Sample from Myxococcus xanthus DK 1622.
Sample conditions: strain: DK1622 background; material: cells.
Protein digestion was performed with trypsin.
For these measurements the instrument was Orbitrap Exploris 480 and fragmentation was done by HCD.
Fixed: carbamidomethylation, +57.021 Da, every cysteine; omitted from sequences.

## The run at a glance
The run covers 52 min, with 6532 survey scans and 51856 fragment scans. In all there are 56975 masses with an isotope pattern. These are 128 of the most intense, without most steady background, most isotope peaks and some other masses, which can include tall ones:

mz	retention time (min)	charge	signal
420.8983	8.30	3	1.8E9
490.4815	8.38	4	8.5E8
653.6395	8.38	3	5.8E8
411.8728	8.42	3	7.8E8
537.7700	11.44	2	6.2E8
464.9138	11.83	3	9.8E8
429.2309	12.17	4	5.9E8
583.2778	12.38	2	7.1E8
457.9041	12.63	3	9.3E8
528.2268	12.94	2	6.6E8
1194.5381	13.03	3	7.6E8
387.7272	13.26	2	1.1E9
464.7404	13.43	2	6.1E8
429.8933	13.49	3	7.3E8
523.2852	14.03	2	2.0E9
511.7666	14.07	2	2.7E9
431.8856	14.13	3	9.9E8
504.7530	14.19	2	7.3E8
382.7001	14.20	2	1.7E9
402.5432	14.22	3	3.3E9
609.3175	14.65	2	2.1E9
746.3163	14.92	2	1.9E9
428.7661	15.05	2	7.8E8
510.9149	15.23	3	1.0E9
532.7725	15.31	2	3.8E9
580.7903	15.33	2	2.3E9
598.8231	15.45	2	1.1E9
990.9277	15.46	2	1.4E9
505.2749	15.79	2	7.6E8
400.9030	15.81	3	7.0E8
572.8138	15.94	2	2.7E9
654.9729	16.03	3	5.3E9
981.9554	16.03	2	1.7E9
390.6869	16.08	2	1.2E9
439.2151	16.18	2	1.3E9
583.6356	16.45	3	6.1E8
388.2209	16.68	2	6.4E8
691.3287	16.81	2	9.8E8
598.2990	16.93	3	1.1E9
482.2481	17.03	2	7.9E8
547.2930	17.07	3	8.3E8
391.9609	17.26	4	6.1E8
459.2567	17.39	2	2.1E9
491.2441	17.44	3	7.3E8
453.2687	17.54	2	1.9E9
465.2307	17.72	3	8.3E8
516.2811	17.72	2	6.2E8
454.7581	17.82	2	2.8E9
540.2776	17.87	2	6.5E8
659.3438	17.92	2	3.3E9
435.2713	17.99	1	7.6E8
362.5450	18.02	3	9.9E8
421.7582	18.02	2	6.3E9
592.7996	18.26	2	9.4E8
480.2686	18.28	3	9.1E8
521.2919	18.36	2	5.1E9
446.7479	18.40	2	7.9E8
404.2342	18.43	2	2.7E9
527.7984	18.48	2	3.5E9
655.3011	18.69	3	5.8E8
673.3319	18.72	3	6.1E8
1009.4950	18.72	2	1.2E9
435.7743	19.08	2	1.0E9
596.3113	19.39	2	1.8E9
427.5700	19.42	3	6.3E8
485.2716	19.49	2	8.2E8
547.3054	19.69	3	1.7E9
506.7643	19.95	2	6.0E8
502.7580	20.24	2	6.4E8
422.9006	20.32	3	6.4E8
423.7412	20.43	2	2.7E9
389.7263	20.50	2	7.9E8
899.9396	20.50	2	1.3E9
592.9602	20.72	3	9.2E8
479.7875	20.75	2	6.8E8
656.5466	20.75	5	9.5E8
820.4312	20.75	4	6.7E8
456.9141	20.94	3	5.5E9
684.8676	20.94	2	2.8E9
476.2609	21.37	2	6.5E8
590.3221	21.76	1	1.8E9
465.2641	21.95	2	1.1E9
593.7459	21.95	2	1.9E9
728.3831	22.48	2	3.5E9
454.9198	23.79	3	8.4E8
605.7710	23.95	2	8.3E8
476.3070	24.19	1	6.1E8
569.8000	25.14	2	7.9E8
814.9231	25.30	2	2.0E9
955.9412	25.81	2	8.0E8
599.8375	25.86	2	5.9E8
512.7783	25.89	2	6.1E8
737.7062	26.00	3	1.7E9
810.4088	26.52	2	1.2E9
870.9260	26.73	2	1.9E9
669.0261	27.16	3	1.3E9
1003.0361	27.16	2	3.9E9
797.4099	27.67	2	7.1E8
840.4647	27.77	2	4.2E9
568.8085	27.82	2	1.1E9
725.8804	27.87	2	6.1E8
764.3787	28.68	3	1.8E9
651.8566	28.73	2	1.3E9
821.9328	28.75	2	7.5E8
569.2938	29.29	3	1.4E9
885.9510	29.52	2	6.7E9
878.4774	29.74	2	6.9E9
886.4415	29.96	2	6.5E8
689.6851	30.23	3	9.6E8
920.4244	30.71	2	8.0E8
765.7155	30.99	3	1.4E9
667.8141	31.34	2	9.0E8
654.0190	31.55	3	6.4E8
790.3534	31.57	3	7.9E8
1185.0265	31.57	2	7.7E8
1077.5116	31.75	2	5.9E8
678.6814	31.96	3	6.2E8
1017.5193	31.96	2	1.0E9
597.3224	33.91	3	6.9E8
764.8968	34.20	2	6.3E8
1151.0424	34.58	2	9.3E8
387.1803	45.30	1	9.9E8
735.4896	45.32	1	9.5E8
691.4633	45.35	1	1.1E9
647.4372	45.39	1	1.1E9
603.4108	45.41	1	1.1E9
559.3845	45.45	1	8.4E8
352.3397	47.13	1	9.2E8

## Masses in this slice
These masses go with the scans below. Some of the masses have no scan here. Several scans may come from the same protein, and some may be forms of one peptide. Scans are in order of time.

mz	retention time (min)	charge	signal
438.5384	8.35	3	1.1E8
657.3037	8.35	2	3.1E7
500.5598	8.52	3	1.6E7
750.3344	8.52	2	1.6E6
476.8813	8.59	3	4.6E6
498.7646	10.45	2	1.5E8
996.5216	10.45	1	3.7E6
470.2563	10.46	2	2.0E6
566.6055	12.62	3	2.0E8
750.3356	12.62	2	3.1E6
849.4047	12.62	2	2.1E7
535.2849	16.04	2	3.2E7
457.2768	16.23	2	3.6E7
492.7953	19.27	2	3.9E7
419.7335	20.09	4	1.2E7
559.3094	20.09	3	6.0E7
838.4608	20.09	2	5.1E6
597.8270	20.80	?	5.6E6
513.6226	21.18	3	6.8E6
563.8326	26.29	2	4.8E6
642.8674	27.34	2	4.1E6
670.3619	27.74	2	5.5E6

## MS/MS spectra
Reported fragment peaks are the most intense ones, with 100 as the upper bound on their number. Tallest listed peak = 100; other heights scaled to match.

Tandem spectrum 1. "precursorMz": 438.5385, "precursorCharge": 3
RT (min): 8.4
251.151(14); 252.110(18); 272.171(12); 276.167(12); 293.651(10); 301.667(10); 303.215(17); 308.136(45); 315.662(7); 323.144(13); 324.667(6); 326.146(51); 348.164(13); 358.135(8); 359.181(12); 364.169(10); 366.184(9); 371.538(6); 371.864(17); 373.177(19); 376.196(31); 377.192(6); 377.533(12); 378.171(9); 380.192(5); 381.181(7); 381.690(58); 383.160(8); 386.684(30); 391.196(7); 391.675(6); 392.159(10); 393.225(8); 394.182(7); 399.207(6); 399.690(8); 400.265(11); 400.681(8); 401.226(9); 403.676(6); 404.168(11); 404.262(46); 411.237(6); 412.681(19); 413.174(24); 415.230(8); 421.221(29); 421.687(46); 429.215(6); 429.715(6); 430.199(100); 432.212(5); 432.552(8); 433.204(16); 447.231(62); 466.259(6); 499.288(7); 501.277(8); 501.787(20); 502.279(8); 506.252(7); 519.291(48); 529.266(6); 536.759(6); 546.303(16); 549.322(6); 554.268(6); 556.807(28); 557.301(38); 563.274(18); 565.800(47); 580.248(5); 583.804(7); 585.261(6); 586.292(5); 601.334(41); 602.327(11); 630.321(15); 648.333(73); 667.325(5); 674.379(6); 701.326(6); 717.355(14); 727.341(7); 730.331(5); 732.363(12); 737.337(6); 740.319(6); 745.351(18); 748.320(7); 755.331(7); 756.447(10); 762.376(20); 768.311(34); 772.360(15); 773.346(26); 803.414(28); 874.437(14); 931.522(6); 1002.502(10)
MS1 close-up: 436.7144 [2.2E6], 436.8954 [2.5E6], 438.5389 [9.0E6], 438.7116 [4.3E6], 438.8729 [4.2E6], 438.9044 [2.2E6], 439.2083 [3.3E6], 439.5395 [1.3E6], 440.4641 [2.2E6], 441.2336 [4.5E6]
Candidate: GMGGHAAGEVASNR (prob. 0.99)
Ions assigned: internal-GGH at 252.110, internal-GGHA at 323.144, y3 at 376.196, y4-H2O at 429.215, y4-NH3 at 430.199, y4 at 447.231, y10^2 at 506.252, y5 at 546.303, y12-H2O^2 at 554.268, y12^2 at 563.274, y7 at 732.363, a9 at 740.319, b9 at 768.311, y9 at 874.437

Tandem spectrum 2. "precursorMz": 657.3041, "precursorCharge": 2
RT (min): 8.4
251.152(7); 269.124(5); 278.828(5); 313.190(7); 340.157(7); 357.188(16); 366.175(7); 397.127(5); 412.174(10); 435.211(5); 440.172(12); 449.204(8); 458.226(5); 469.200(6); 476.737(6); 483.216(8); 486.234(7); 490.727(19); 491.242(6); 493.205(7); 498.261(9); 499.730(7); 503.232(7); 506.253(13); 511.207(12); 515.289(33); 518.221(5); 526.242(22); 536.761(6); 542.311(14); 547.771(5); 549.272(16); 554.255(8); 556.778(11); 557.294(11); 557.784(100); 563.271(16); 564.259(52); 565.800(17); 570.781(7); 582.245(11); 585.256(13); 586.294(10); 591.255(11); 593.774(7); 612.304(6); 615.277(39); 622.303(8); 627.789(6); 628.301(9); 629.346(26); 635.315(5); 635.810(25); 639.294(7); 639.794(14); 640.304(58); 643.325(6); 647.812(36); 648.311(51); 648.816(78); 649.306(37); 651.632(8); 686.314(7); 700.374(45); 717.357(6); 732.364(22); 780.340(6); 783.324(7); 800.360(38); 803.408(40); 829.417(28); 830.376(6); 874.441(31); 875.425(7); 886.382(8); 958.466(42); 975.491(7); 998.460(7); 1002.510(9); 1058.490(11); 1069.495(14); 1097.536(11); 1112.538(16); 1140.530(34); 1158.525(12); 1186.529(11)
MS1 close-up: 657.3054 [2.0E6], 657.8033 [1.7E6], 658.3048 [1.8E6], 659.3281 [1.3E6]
Same neutral mass as scan 1, at another charge and at about the same time. Recurring here: that scan's y7, y9, y10^2 and y12^2.
Candidate: GMGGHAAGEVASNR (prob. 0.80); else other (prob. 0.20)
Ions assigned: a5 at 412.174, b5 at 440.172, a6 at 483.216, b6-H2O at 493.205, y10^2 at 506.253, b6 at 511.207, y11-NH3^2 at 526.242, a7 at 554.255, y12^2 at 563.271, b7 at 582.245, y7 at 732.364, y8 at 803.408, y9 at 874.441

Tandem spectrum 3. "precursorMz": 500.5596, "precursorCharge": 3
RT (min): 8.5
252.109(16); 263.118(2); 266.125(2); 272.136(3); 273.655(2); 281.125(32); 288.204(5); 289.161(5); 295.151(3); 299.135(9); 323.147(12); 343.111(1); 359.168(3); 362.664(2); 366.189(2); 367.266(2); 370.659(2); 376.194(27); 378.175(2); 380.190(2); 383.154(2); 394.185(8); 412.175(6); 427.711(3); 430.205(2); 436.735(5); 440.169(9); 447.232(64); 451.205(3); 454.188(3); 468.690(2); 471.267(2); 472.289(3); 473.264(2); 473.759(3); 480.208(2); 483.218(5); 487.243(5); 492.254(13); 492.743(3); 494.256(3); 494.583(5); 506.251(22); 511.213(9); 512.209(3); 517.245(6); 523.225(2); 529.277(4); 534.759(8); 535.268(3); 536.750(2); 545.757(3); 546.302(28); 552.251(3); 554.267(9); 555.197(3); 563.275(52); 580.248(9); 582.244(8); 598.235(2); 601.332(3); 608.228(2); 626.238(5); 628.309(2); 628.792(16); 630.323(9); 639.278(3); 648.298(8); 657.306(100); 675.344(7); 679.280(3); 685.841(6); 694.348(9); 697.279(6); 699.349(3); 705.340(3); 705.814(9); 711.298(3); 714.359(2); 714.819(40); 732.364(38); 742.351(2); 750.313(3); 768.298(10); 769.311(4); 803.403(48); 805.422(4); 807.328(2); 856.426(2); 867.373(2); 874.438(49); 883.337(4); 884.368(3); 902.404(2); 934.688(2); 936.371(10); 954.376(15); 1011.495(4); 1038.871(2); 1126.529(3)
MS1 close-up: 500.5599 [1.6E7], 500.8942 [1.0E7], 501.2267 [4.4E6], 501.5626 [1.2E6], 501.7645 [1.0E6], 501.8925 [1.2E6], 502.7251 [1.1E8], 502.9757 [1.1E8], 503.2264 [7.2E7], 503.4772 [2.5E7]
Relative to scan 1, this peptide measures about 186.06 Da heavier. Shared peaks include scan 1's y3, y4, y5, y7, y9, y10^2 and y12^2. Shifted by that mass: scan 1's b9 to 954.376 (b11 here).
Candidate: ADGMGGHAAGEVASNR (prob. 0.99)
Ions assigned: internal-GGH at 252.109, internal-GHA at 266.125, y2-NH3 at 272.136, y5^2 at 273.655, y2 at 289.161, internal-GGHA at 323.147, y3-NH3 at 359.168, y3 at 376.194, internal-MGGH at 383.154, y4-NH3 at 430.205, y4 at 447.232, b11-H2O^2 at 468.690, y10^2 at 506.251, y5-NH3 at 529.277, y11^2 at 534.759, y5 at 546.302, y12-H2O^2 at 554.267, y12^2 at 563.275, b7-H2O at 608.228, b7 at 626.238, y13^2 at 628.792, y14-H2O^2 at 648.298, y14^2 at 657.306, y6 at 675.344, b8 at 697.279, y15-H2O^2 at 705.814, y7-H2O at 714.359, y15^2 at 714.819, y7 at 732.364, y8 at 803.403, b10-H2O at 807.328, y9-H2O at 856.426, y9 at 874.438, b11-H2O at 936.371, b11 at 954.376, y10 at 1011.495

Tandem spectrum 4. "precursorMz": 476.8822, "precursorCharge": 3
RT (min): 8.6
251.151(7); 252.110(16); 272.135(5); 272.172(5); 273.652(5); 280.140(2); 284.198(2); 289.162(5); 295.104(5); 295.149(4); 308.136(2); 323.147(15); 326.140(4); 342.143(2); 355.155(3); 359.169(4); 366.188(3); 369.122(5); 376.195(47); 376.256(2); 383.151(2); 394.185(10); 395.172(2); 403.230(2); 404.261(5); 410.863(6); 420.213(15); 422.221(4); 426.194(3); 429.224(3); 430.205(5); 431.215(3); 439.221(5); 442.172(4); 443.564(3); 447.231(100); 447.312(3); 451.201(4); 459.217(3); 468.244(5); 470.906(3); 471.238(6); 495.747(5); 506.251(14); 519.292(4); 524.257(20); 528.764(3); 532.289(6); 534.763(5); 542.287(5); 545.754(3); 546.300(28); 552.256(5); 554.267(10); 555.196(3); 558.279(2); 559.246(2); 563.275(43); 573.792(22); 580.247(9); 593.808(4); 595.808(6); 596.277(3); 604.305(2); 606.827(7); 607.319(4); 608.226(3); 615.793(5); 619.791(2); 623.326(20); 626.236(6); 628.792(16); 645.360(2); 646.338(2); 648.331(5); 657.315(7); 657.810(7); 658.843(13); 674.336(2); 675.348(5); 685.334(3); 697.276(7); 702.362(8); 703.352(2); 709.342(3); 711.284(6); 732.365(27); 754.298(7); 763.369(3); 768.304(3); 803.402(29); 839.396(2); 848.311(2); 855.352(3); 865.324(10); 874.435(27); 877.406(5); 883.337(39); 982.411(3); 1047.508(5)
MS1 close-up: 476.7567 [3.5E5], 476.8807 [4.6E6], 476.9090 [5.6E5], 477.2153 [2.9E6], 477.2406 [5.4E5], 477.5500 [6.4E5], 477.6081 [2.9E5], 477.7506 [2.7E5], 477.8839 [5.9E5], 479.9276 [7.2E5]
Against scan 3, the neutral mass is about 71.03 Da lighter. Recurring here: that scan's y6, y7, y8, y9, y10^2, y11^2, y12^2 and y13^2. Shifted by that mass: scan 3's b7 to 555.196 (b6 here), b8 to 626.236 (b7 here), b11 to 883.337 (b10 here).
Candidate: DGMGGHAAGEVASNR (prob. 0.99)
Ions assigned: internal-GGH at 252.110, y2-NH3 at 272.135, y5^2 at 273.652, internal-HAA at 280.140, y2 at 289.162, internal-GGHA at 323.147, y3-NH3 at 359.169, y3 at 376.195, internal-MGGH at 383.151, y4-H2O at 429.224, y4-NH3 at 430.205, b10^2 at 442.172, y4 at 447.231, y10^2 at 506.251, y11^2 at 534.763, y5 at 546.300, y12-H2O^2 at 554.267, b6 at 555.196, y12^2 at 563.275, b7-H2O at 608.226, y13-H2O^2 at 619.791, b7 at 626.236, y13^2 at 628.792, y6 at 675.348, b8 at 697.276, y7 at 732.365, b9 at 754.298, y8 at 803.402, b10-H2O at 865.324, y9 at 874.435, b10 at 883.337, b11 at 982.411

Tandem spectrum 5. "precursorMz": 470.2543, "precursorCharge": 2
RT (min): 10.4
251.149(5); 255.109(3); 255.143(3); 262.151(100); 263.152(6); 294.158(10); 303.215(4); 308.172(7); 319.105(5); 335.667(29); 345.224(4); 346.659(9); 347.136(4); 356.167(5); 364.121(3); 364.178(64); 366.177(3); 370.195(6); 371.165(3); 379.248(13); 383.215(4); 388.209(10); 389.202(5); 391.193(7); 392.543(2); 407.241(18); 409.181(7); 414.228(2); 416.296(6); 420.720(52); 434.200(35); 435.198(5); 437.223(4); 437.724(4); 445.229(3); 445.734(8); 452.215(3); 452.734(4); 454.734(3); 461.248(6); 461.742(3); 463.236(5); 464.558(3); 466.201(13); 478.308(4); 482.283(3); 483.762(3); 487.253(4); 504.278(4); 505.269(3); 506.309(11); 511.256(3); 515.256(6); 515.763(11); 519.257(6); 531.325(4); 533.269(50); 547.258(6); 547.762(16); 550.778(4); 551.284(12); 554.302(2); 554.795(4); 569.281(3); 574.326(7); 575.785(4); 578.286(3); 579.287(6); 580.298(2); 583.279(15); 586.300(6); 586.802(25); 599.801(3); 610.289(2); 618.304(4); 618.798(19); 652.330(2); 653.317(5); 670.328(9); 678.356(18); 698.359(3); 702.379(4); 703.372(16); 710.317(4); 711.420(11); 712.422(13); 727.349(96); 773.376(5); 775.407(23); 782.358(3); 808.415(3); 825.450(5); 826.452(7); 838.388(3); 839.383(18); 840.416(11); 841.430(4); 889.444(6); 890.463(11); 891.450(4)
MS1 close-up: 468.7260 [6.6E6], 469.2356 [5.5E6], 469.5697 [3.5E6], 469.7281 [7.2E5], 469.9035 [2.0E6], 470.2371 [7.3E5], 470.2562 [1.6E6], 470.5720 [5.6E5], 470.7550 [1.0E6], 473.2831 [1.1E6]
Candidate: VIGHVGDSR (prob. 0.99)
Ions assigned: y2 at 262.151, internal-GHV at 294.158, internal-IGH at 308.172, y6^2 at 335.667, y7^2 at 364.178, a4 at 379.248, b4 at 407.241, internal-HVGD at 409.181, y8^2 at 420.720, y4 at 434.200, parent-H2O^2 at 461.248, parent-NH3^2 at 461.742, b5 at 506.309, y5-H2O at 515.256, y5 at 533.269, y6 at 670.328, b7 at 678.356, y7-NH3 at 710.317, y7 at 727.349

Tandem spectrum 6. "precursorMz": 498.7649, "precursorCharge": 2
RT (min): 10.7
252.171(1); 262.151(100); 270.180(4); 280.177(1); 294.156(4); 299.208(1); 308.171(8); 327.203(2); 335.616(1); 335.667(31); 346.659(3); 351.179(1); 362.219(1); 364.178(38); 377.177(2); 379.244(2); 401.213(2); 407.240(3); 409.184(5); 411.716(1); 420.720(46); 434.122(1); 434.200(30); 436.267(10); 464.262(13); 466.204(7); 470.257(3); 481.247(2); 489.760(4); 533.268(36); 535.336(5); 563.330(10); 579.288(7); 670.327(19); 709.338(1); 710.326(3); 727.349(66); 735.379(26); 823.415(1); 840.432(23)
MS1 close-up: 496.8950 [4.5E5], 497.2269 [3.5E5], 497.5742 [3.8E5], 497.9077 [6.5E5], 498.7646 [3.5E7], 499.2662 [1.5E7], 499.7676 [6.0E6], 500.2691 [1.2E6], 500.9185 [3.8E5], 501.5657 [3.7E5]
Relative to scan 5, this peptide measures about 57.02 Da heavier. The two peak together, so the shorter may have broken off the longer in the ion source. The peaks in common include scan 5's y2, y4, y5, y6, y6^2, y7, y7^2 and y8^2. Shifted by that mass: scan 5's b4 to 464.262 (b5 here), b5 to 563.330 (b6 here), b7 to 735.379 (b8 here).
Candidate: GVIGHVGDSR (prob. 0.99)
Ions assigned: b3-H2O at 252.171, y2 at 262.151, b3 at 270.180, internal-GHV at 294.156, a4 at 299.208, internal-IGH at 308.171, b4 at 327.203, y6^2 at 335.667, internal-GHVG at 351.179, y7^2 at 364.178, y3 at 377.177, internal-VIGH at 407.240, internal-HVGD at 409.184, y8^2 at 420.720, y4 at 434.200, a5 at 436.267, b5 at 464.262, y9^2 at 470.257, parent-H2O^2 at 489.760, y5 at 533.268, a6 at 535.336, b6 at 563.330, y6 at 670.327, y7-H2O at 709.338, y7-NH3 at 710.326, y7 at 727.349, b8 at 735.379, y8 at 840.432

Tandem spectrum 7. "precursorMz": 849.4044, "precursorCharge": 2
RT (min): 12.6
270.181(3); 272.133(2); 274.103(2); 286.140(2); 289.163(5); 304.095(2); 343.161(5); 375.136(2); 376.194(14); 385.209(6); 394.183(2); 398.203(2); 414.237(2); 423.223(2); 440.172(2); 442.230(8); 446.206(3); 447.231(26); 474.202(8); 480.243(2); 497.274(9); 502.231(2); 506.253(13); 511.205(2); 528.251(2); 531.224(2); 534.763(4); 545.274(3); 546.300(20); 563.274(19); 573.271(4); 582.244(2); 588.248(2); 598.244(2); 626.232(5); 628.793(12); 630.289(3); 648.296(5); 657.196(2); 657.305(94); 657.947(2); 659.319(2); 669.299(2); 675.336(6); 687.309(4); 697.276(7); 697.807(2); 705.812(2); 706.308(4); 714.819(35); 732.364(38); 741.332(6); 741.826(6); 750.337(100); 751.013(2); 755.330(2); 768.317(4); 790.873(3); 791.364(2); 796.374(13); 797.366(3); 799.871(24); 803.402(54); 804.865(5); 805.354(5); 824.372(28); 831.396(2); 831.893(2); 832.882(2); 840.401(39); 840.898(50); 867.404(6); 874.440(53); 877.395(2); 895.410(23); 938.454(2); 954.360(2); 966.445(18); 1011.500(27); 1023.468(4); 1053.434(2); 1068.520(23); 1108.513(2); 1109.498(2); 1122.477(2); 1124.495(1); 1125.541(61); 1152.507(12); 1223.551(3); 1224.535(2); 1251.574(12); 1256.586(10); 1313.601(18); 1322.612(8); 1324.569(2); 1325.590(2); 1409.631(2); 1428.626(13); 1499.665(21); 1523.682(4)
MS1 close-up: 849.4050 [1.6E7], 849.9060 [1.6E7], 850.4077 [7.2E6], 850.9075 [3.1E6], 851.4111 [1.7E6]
Against scan 3, this peptide measures about 198.14 Da heavier. The peaks in common include that scan's y9, y10, y10^2, y11^2, y12^2, y13^2, y14^2 and y15^2. Moved by the same mass: that scan's b7 to 824.372 (b9 here), b8 to 895.410 (b10 here), b11 to 1152.507 (b13 here).
Candidate: VVADGMGGHAAGEVASNR (prob. 0.99)
Ions assigned: b3 at 270.181, y2-NH3 at 272.133, internal-VAD at 286.140, y2 at 289.163, internal-DGM at 304.095, internal-VADG at 343.161, internal-ADGM at 375.136, y3 at 376.194, b4 at 385.209, a5 at 414.237, b5 at 442.230, y4 at 447.231, y10^2 at 506.253, y11^2 at 534.763, a6 at 545.274, y5 at 546.300, y12^2 at 563.274, b6 at 573.271, y13^2 at 628.793, b7 at 630.289, y14-H2O^2 at 648.296, y14^2 at 657.305, a8 at 659.319, b8-H2O at 669.299, y6 at 675.336, b8 at 687.309, y15-H2O^2 at 705.812, y15-NH3^2 at 706.308, y15^2 at 714.819, y7 at 732.364, y16-H2O^2 at 741.332, y16-NH3^2 at 741.826, y16^2 at 750.337, y17-H2O^2 at 790.873, y17-NH3^2 at 791.364, a9 at 796.374, y17^2 at 799.871, y8 at 803.402, b9 at 824.372, parent-H2O^2 at 840.401, parent-NH3^2 at 840.898, y9 at 874.440, b10-H2O at 877.395, b10 at 895.410, a11 at 938.454, b11 at 966.445, y10 at 1011.500, b12 at 1023.468, y11 at 1068.520, y12-NH3 at 1108.513, y12 at 1125.541, b13 at 1152.507, b14 at 1251.574, y13 at 1256.586, y14 at 1313.601, b15 at 1322.612, y15 at 1428.626, y16 at 1499.665, b17 at 1523.682

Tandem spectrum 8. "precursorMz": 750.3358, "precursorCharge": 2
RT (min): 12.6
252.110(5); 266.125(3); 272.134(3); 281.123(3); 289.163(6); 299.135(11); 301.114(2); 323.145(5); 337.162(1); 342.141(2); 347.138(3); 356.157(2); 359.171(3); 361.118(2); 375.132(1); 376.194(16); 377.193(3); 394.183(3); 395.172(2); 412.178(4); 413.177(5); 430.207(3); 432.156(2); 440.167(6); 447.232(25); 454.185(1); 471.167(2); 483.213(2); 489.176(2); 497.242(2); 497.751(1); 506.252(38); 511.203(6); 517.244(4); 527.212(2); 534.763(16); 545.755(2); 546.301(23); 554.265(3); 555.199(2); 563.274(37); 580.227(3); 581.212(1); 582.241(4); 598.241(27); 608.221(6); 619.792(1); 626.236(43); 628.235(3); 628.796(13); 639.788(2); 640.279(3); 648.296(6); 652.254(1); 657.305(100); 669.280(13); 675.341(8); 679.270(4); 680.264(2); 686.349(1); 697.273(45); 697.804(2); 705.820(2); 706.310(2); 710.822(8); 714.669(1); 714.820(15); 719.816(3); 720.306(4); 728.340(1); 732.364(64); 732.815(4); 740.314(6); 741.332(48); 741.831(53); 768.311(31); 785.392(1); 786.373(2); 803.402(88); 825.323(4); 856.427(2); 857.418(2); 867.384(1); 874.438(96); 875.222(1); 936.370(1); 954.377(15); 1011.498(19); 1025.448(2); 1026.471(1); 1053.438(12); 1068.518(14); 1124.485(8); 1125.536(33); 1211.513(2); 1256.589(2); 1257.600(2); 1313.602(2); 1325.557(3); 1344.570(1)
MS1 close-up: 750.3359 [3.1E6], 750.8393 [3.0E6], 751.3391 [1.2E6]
The same neutral mass as scan 3, in a different charge state, but 4 min later. The peaks in common include that scan's y9, y10, y10^2, y11^2, y12^2, y13^2, y14^2 and y15^2.
Candidate: ADGMGGHAAGEVASNR (prob. 0.99)
Ions assigned: internal-GGH at 252.110, internal-GHA at 266.125, y2-NH3 at 272.134, y2 at 289.163, internal-GGHA at 323.145, internal-GHAA at 337.162, a4 at 347.138, y3-NH3 at 359.171, internal-DGMG at 361.118, b4 at 375.132, y3 at 376.194, y4-NH3 at 430.207, b5 at 432.156, y4 at 447.232, b6-H2O at 471.167, b6 at 489.176, y10-H2O^2 at 497.242, y10^2 at 506.252, y11^2 at 534.763, y5 at 546.301, y12-H2O^2 at 554.265, y12^2 at 563.274, a7 at 598.241, b7-H2O at 608.221, y13-H2O^2 at 619.792, b7 at 626.236, y13^2 at 628.796, y14-H2O^2 at 648.296, y14^2 at 657.305, a8 at 669.280, y6 at 675.341, b8 at 697.273, y15-H2O^2 at 705.820, y15-NH3^2 at 706.310, y15^2 at 714.820, y7 at 732.364, a9 at 740.314, parent-H2O^2 at 741.332, parent-NH3^2 at 741.831, b9 at 768.311, y8-H2O at 785.392, y8-NH3 at 786.373, y8 at 803.402, y9-H2O at 856.427, y9-NH3 at 857.418, y9 at 874.438, b11-H2O at 936.370, b11 at 954.377, y10 at 1011.498, a12 at 1025.448, b12 at 1053.438, y11 at 1068.518, b13 at 1124.485, y12 at 1125.536, b14 at 1211.513, y13 at 1256.589, y13 M+1 at 1257.600, y14 at 1313.602, b15 at 1325.557

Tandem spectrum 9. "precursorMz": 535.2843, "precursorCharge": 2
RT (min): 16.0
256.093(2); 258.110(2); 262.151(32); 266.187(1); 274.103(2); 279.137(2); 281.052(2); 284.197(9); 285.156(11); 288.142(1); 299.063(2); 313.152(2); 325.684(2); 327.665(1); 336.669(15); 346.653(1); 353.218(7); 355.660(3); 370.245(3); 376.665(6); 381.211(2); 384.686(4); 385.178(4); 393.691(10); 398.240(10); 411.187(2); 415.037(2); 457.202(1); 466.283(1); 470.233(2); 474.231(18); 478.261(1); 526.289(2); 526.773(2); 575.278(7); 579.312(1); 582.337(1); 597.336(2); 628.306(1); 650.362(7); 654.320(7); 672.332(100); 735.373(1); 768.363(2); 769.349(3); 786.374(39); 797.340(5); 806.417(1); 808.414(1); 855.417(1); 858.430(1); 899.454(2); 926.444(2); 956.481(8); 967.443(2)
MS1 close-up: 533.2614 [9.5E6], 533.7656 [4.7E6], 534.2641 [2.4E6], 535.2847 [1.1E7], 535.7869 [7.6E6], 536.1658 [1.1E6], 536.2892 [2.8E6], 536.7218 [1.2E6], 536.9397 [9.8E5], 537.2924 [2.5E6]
Candidate: LGINPTPDSR (prob. 0.99)
Ions assigned: y2 at 262.151, b3-H2O at 266.187, y5-H2O^2 at 279.137, b3 at 284.197, internal-GIN at 285.156, y5^2 at 288.142, internal-NPT at 313.152, y6-H2O^2 at 327.665, y6^2 at 336.669, a4 at 370.245, b4-NH3 at 381.211, y7-H2O^2 at 384.686, y7-NH3^2 at 385.178, y7^2 at 393.691, b4 at 398.240, internal-PTPD at 411.187, y4-NH3 at 457.202, y9-NH3^2 at 470.233, y4 at 474.231, b5-NH3 at 478.261, parent-NH3^2 at 526.773, y5 at 575.278, b6-NH3 at 579.312, y6-H2O at 654.320, y6 at 672.332, y7-H2O at 768.363, y7-NH3 at 769.349, y7 at 786.374, b8 at 808.414, y8 at 899.454, y9 at 956.481

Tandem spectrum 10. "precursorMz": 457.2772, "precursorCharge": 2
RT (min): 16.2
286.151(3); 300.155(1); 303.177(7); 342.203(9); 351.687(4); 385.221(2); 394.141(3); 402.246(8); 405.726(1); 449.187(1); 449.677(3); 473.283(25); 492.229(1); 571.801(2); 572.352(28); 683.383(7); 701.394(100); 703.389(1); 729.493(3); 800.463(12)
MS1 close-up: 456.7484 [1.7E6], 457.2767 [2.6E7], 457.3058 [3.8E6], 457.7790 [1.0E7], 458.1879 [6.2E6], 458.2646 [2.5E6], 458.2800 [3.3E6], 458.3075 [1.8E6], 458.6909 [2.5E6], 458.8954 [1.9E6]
Candidate: LVEVAVQR (prob. 0.99)
Ions assigned: y2-NH3 at 286.151, internal-EVA at 300.155, y2 at 303.177, b3 at 342.203, y3-NH3 at 385.221, y3 at 402.246, y4 at 473.283, y5 at 572.352, y6-H2O at 683.383, y6 at 701.394, y7 at 800.463

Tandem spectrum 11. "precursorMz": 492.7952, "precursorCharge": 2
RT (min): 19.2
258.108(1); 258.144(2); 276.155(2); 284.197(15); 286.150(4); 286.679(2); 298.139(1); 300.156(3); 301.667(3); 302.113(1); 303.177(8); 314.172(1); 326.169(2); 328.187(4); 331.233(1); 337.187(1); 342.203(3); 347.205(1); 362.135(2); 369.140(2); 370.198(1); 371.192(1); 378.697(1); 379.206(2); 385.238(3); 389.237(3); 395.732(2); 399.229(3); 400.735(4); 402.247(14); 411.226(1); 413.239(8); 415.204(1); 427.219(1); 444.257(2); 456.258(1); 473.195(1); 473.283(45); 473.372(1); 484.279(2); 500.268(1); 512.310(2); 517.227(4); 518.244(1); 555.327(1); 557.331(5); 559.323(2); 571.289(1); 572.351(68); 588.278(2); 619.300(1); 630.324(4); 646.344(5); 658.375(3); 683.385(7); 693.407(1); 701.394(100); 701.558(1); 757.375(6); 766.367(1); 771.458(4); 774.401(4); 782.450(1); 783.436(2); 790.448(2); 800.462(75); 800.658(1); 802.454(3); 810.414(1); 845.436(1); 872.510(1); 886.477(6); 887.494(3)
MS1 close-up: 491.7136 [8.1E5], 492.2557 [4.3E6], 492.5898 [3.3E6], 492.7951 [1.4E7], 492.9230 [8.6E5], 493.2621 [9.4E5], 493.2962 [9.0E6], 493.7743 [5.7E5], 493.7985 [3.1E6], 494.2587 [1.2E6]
Relative to scan 10, this peptide measures about 71.04 Da heavier. Shared peaks include scan 10's y2, y3, y4, y5, y6 and y7. Moved by the same mass: scan 10's b3 to 413.239 (b4 here).
Candidate: ALVEVAVQR (prob. 0.99)
Ions assigned: b3 at 284.197, y2-NH3 at 286.150, y5^2 at 286.679, internal-EVA at 300.156, y2 at 303.177, internal-VEV at 328.187, internal-LVE at 342.203, y7^2 at 400.735, y3 at 402.247, b4 at 413.239, y4-NH3 at 456.258, y4 at 473.283, parent-NH3^2 at 484.279, b5 at 512.310, y5-NH3 at 555.327, y5 at 572.351, y6-H2O at 683.385, y6 at 701.394, y7-H2O at 782.450, y7-NH3 at 783.436, y7 at 800.462

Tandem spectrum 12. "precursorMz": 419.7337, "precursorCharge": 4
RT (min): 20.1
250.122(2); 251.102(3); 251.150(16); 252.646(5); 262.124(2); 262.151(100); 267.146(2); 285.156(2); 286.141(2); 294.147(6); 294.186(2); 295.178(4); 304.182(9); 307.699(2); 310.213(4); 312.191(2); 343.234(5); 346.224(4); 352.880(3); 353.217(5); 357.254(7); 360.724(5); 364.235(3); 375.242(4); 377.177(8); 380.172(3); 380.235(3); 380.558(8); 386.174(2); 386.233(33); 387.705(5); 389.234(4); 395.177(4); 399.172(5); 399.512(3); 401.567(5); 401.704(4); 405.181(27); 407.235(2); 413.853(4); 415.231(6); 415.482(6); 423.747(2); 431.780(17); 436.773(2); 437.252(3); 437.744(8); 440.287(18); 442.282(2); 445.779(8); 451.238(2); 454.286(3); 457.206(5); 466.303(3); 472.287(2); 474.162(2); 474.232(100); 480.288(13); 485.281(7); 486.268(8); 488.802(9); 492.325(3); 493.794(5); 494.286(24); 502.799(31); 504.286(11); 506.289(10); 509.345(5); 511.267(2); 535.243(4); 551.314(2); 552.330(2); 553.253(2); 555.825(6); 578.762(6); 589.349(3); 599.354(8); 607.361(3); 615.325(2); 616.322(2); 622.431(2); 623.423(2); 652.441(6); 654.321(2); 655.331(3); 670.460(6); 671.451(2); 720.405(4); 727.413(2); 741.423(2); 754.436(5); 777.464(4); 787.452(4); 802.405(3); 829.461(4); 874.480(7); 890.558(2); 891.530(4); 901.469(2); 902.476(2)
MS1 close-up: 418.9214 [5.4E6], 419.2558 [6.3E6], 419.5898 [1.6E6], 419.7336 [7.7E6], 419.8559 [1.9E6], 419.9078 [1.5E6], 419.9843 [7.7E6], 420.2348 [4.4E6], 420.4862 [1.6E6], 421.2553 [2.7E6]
Compared with scan 9, the neutral mass is about 606.35 Da heavier. Shared peaks include scan 9's y2 and y4. Moved by the same mass: scan 9's b3 to 890.558 (b8 here).
Candidate: HLLKDLGINPTPDSR (prob. 0.99)
Ions assigned: b2 at 251.150, y2 at 262.151, internal-GIN at 285.156, internal-DLG at 286.141, b5-H2O^2 at 295.178, b5^2 at 304.182, b3-H2O at 346.224, b6^2 at 360.724, b3 at 364.235, y3 at 377.177, b7-H2O^2 at 380.235, b7^2 at 389.234, b11^3 at 401.567, parent-H2O^4 at 415.231, parent-NH3^4 at 415.482, b8-H2O^2 at 436.773, b8^2 at 445.779, y4-NH3 at 457.206, y4 at 474.232, b4 at 492.325, b9-H2O^2 at 493.794, b9-NH3^2 at 494.286, b9^2 at 502.799, b5-H2O at 589.349, b5 at 607.361, y6-H2O at 654.321, b7 at 777.464, b8 at 890.558
Likely co-fragmented peptide: AKPVLLEPIM(+15.99)K, 3+, precursor 418.92. Ions: y2 at 294.147, y3 at 407.235, y4 at 504.286, b5 at 509.345, b6 at 622.431

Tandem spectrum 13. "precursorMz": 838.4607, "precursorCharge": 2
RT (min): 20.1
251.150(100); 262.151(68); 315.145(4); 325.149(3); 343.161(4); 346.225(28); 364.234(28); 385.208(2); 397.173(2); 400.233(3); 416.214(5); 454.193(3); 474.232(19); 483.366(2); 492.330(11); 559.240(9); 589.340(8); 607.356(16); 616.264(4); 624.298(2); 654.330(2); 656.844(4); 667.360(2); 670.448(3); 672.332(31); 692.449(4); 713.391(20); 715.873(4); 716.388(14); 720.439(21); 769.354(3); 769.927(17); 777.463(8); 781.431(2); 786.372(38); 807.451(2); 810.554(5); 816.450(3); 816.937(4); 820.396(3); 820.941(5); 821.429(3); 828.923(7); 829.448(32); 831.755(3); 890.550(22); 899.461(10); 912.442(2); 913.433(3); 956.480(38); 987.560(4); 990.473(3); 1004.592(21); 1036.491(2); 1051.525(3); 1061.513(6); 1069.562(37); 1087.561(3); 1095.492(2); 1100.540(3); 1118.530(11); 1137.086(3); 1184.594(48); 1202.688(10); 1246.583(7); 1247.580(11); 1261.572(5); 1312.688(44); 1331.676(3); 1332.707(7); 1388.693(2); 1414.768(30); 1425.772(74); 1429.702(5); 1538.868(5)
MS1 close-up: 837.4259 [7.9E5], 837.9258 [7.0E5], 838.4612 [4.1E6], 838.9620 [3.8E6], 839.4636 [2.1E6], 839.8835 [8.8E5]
Same neutral mass as scan 12, at another charge and at about the same time. Recurring here: that scan's b2, b3, b4, b5, b7, b8, y2 and y4.
Candidate: HLLKDLGINPTPDSR (prob. 0.99)
Ions assigned: b2 at 251.150, y2 at 262.151, b3-H2O at 346.225, b3 at 364.234, y4 at 474.232, b4 at 492.330, b5-H2O at 589.340, b5 at 607.356, y12^2 at 656.844, y6 at 672.332, a6 at 692.449, y13^2 at 713.391, b6 at 720.439, y7-NH3 at 769.354, y14^2 at 769.927, b7 at 777.463, y7 at 786.372, parent-H2O^2 at 829.448, b8 at 890.550, y8 at 899.461, y9 at 956.480, b9-NH3 at 987.560, b9 at 1004.592, y10 at 1069.562, y11 at 1184.594, b11 at 1202.688, y12 at 1312.688, b13 at 1414.768, y13 at 1425.772, y14 at 1538.868

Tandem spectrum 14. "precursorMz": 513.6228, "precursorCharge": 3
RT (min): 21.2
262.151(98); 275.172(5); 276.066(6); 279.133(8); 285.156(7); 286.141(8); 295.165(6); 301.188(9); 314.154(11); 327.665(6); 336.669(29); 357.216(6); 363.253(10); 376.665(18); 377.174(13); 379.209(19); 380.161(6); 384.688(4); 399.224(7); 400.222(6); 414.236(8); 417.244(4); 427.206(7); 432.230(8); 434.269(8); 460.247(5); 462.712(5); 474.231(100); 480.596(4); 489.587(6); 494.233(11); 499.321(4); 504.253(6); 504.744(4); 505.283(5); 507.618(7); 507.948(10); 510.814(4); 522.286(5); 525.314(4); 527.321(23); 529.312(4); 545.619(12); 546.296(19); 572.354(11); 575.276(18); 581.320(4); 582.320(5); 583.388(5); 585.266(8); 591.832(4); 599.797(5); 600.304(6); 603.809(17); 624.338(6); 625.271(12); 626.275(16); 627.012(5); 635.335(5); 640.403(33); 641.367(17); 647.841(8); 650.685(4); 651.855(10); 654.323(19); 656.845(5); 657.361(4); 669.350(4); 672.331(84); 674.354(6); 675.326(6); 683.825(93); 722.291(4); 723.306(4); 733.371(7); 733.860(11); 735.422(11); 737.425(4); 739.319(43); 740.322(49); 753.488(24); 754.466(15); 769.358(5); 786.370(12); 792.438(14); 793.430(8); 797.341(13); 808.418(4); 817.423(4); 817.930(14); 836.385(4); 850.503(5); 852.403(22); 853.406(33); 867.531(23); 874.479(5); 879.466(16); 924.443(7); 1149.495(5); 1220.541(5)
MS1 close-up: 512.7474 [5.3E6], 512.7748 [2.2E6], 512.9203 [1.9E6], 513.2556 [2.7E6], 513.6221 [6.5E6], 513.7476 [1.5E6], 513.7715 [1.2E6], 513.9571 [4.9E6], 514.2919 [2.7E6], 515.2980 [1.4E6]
Compared with scan 12, this peptide measures about 137.06 Da lighter. The peaks in common include that scan's y2, y3 and y4. Shifted by that mass, divided by the ion's charge: scan 12's b7 to 640.403 (b6 here), b8 to 753.488 (b7 here), b9^2 to 434.269 (b8^2 here).
Candidate: LLKDLGINPTPDSR (prob. 0.99)
Ions assigned: y2 at 262.151, internal-GIN at 285.156, internal-DLG at 286.141, y6-H2O^2 at 327.665, y6^2 at 336.669, internal-LKD at 357.216, y3 at 377.174, y7-H2O^2 at 384.688, internal-DLGI at 399.224, internal-KDLG at 414.236, b8^2 at 434.269, y4 at 474.231, parent-H2O^3 at 507.618, parent-NH3^3 at 507.948, y5 at 575.276, b5 at 583.388, b6 at 640.403, y12-H2O^2 at 647.841, y6-H2O at 654.323, y12^2 at 656.845, y6 at 672.331, b7 at 753.488, y7 at 786.370, b8-NH3 at 850.503, b8 at 867.531

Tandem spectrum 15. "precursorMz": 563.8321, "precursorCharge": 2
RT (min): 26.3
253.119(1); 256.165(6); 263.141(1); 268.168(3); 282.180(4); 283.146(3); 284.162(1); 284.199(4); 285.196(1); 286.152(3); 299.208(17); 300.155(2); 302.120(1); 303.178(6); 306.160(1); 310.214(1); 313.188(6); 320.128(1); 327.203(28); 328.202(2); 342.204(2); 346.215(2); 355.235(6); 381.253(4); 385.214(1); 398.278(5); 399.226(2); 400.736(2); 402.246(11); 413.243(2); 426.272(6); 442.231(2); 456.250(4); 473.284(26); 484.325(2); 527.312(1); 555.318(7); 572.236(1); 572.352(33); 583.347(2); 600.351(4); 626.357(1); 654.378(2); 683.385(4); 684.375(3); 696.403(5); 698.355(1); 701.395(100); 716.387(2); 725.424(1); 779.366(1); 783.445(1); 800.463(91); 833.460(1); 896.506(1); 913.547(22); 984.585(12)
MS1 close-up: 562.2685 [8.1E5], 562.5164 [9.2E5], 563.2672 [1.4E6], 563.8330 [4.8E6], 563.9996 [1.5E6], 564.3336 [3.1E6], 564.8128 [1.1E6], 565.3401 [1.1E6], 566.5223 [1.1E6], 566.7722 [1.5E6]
Compared with scan 11, this peptide measures about 142.07 Da heavier. Recurring here: that scan's y2, y3, y4, y5, y6, y7 and y7^2. Moved by the same mass: scan 11's b3 to 426.272 (b5 here), b4 to 555.318 (b6 here), b5 to 654.378 (b7 here).
Candidate: AAALVEVAVQR (prob. 0.99)
Ions assigned: internal-AAL at 256.165, internal-ALV at 284.199, y2-NH3 at 286.152, a4 at 299.208, internal-EVA at 300.155, y2 at 303.178, b4 at 327.203, internal-LVE at 342.204, internal-AALV at 355.235, a5 at 398.278, internal-VEVA at 399.226, y7^2 at 400.736, y3 at 402.246, internal-ALVE at 413.243, b5 at 426.272, y4 at 473.284, b6 at 555.318, y5 at 572.352, b7 at 654.378, y6-H2O at 683.385, y6-NH3 at 684.375, y6 at 701.395, b8 at 725.424, y7-NH3 at 783.445, y7 at 800.463, y8 at 913.547, y9 at 984.585

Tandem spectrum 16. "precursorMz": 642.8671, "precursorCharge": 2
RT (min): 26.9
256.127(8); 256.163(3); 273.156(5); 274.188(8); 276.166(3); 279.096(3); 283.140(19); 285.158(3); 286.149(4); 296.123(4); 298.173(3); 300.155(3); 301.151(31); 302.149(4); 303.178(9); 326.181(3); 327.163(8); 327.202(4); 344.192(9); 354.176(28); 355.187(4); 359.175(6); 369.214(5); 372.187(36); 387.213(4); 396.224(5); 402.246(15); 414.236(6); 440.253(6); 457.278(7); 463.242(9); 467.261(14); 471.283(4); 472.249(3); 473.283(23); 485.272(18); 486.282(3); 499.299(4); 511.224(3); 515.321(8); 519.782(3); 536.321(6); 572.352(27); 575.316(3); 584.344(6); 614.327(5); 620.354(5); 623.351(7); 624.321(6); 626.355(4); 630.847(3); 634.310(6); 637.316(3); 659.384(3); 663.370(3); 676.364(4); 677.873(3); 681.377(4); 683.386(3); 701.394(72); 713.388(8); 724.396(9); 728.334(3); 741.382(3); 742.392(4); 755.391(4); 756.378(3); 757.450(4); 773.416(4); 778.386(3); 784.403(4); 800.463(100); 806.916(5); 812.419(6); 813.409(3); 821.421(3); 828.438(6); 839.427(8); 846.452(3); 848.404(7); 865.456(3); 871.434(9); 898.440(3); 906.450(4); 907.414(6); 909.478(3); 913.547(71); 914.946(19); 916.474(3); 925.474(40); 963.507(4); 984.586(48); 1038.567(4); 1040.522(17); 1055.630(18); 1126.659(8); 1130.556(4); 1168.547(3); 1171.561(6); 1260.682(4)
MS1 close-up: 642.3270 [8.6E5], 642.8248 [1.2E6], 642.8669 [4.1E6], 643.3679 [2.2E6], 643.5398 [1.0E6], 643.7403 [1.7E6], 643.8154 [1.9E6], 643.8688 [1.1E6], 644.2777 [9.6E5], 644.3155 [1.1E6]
Against scan 15, the neutral mass is about 158.07 Da heavier. Shared peaks include that scan's y2, y3, y4, y5, y6, y7, y8 and y9. Shifted by that mass: that scan's b4 to 485.272 (b6 here), b5 to 584.344 (b7 here), b6 to 713.388 (b8 here).
Candidate: SAAAALVEVAVQR (prob. 0.99)
Ions assigned: a4 at 273.156, b4-H2O at 283.140, internal-AAAA at 285.158, y2-NH3 at 286.149, internal-EVA at 300.155, b4 at 301.151, y2 at 303.178, internal-AAAL at 327.202, a5 at 344.192, b5-H2O at 354.176, b5 at 372.187, y3 at 402.246, y8^2 at 457.278, b6-H2O at 467.261, y4 at 473.283, b6 at 485.272, y5 at 572.352, b7 at 584.344, y6-H2O at 683.386, y6 at 701.394, b8 at 713.388, y7 at 800.463, y8 at 913.547, y9 at 984.586, y10 at 1055.630, y11 at 1126.659
Likely co-fragmented peptide: AVSRDEMELVHIEGEVPTSVDVR, 4+, precursor 642.58. Ions: y2 at 274.188, y5 at 575.316, y6 at 676.364, y7 at 773.416, b10 at 1130.556

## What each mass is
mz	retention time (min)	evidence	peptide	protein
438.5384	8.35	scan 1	GMGGHAAGEVASNR	Protein phosphatase/cyclic nucleotide-binding domain protein (Q1D452)
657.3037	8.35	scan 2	GMGGHAAGEVASNR (uncertain)	Protein phosphatase/cyclic nucleotide-binding domain protein (Q1D452), if the peptide is right
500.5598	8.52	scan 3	ADGMGGHAAGEVASNR	Protein phosphatase/cyclic nucleotide-binding domain protein (Q1D452)
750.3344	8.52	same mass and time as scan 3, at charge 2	ADGMGGHAAGEVASNR	Protein phosphatase/cyclic nucleotide-binding domain protein (Q1D452)
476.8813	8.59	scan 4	DGMGGHAAGEVASNR	Protein phosphatase/cyclic nucleotide-binding domain protein (Q1D452)
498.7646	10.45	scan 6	GVIGHVGDSR	Protein phosphatase/cyclic nucleotide-binding domain protein (Q1D452)
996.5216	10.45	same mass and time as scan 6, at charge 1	GVIGHVGDSR	Protein phosphatase/cyclic nucleotide-binding domain protein (Q1D452)
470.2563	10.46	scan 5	VIGHVGDSR	Protein phosphatase/cyclic nucleotide-binding domain protein (Q1D452)
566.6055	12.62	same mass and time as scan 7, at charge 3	VVADGMGGHAAGEVASNR	Protein phosphatase/cyclic nucleotide-binding domain protein (Q1D452)
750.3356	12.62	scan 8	ADGMGGHAAGEVASNR	Protein phosphatase/cyclic nucleotide-binding domain protein (Q1D452)
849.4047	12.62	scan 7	VVADGMGGHAAGEVASNR	Protein phosphatase/cyclic nucleotide-binding domain protein (Q1D452)
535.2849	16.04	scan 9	LGINPTPDSR	Protein phosphatase/cyclic nucleotide-binding domain protein (Q1D452)
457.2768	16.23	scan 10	LVEVAVQR	Protein phosphatase/cyclic nucleotide-binding domain protein (Q1D452)
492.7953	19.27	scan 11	ALVEVAVQR	Protein phosphatase/cyclic nucleotide-binding domain protein (Q1D452)
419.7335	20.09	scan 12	HLLKDLGINPTPDSR	Protein phosphatase/cyclic nucleotide-binding domain protein (Q1D452)
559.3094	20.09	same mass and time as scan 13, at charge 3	HLLKDLGINPTPDSR	Protein phosphatase/cyclic nucleotide-binding domain protein (Q1D452)
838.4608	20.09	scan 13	HLLKDLGINPTPDSR	Protein phosphatase/cyclic nucleotide-binding domain protein (Q1D452)
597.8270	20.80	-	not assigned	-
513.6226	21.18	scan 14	LLKDLGINPTPDSR	Protein phosphatase/cyclic nucleotide-binding domain protein (Q1D452)
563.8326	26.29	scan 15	AAALVEVAVQR	Protein phosphatase/cyclic nucleotide-binding domain protein (Q1D452)
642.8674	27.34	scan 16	SAAAALVEVAVQR	Protein phosphatase/cyclic nucleotide-binding domain protein (Q1D452)
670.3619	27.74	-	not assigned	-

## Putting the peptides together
- Scans 1, 3, 4, 5, 6, 7, 8, 9, 10, 11, 12, 13, 14, 15 and 16: 13 peptides of Protein phosphatase/cyclic nucleotide-binding domain protein (MXAN_4398, Q1D452). These scans cover residues 34-51, 65-92 and 124-133 of its 424 residues. Scan 2 may belong here too.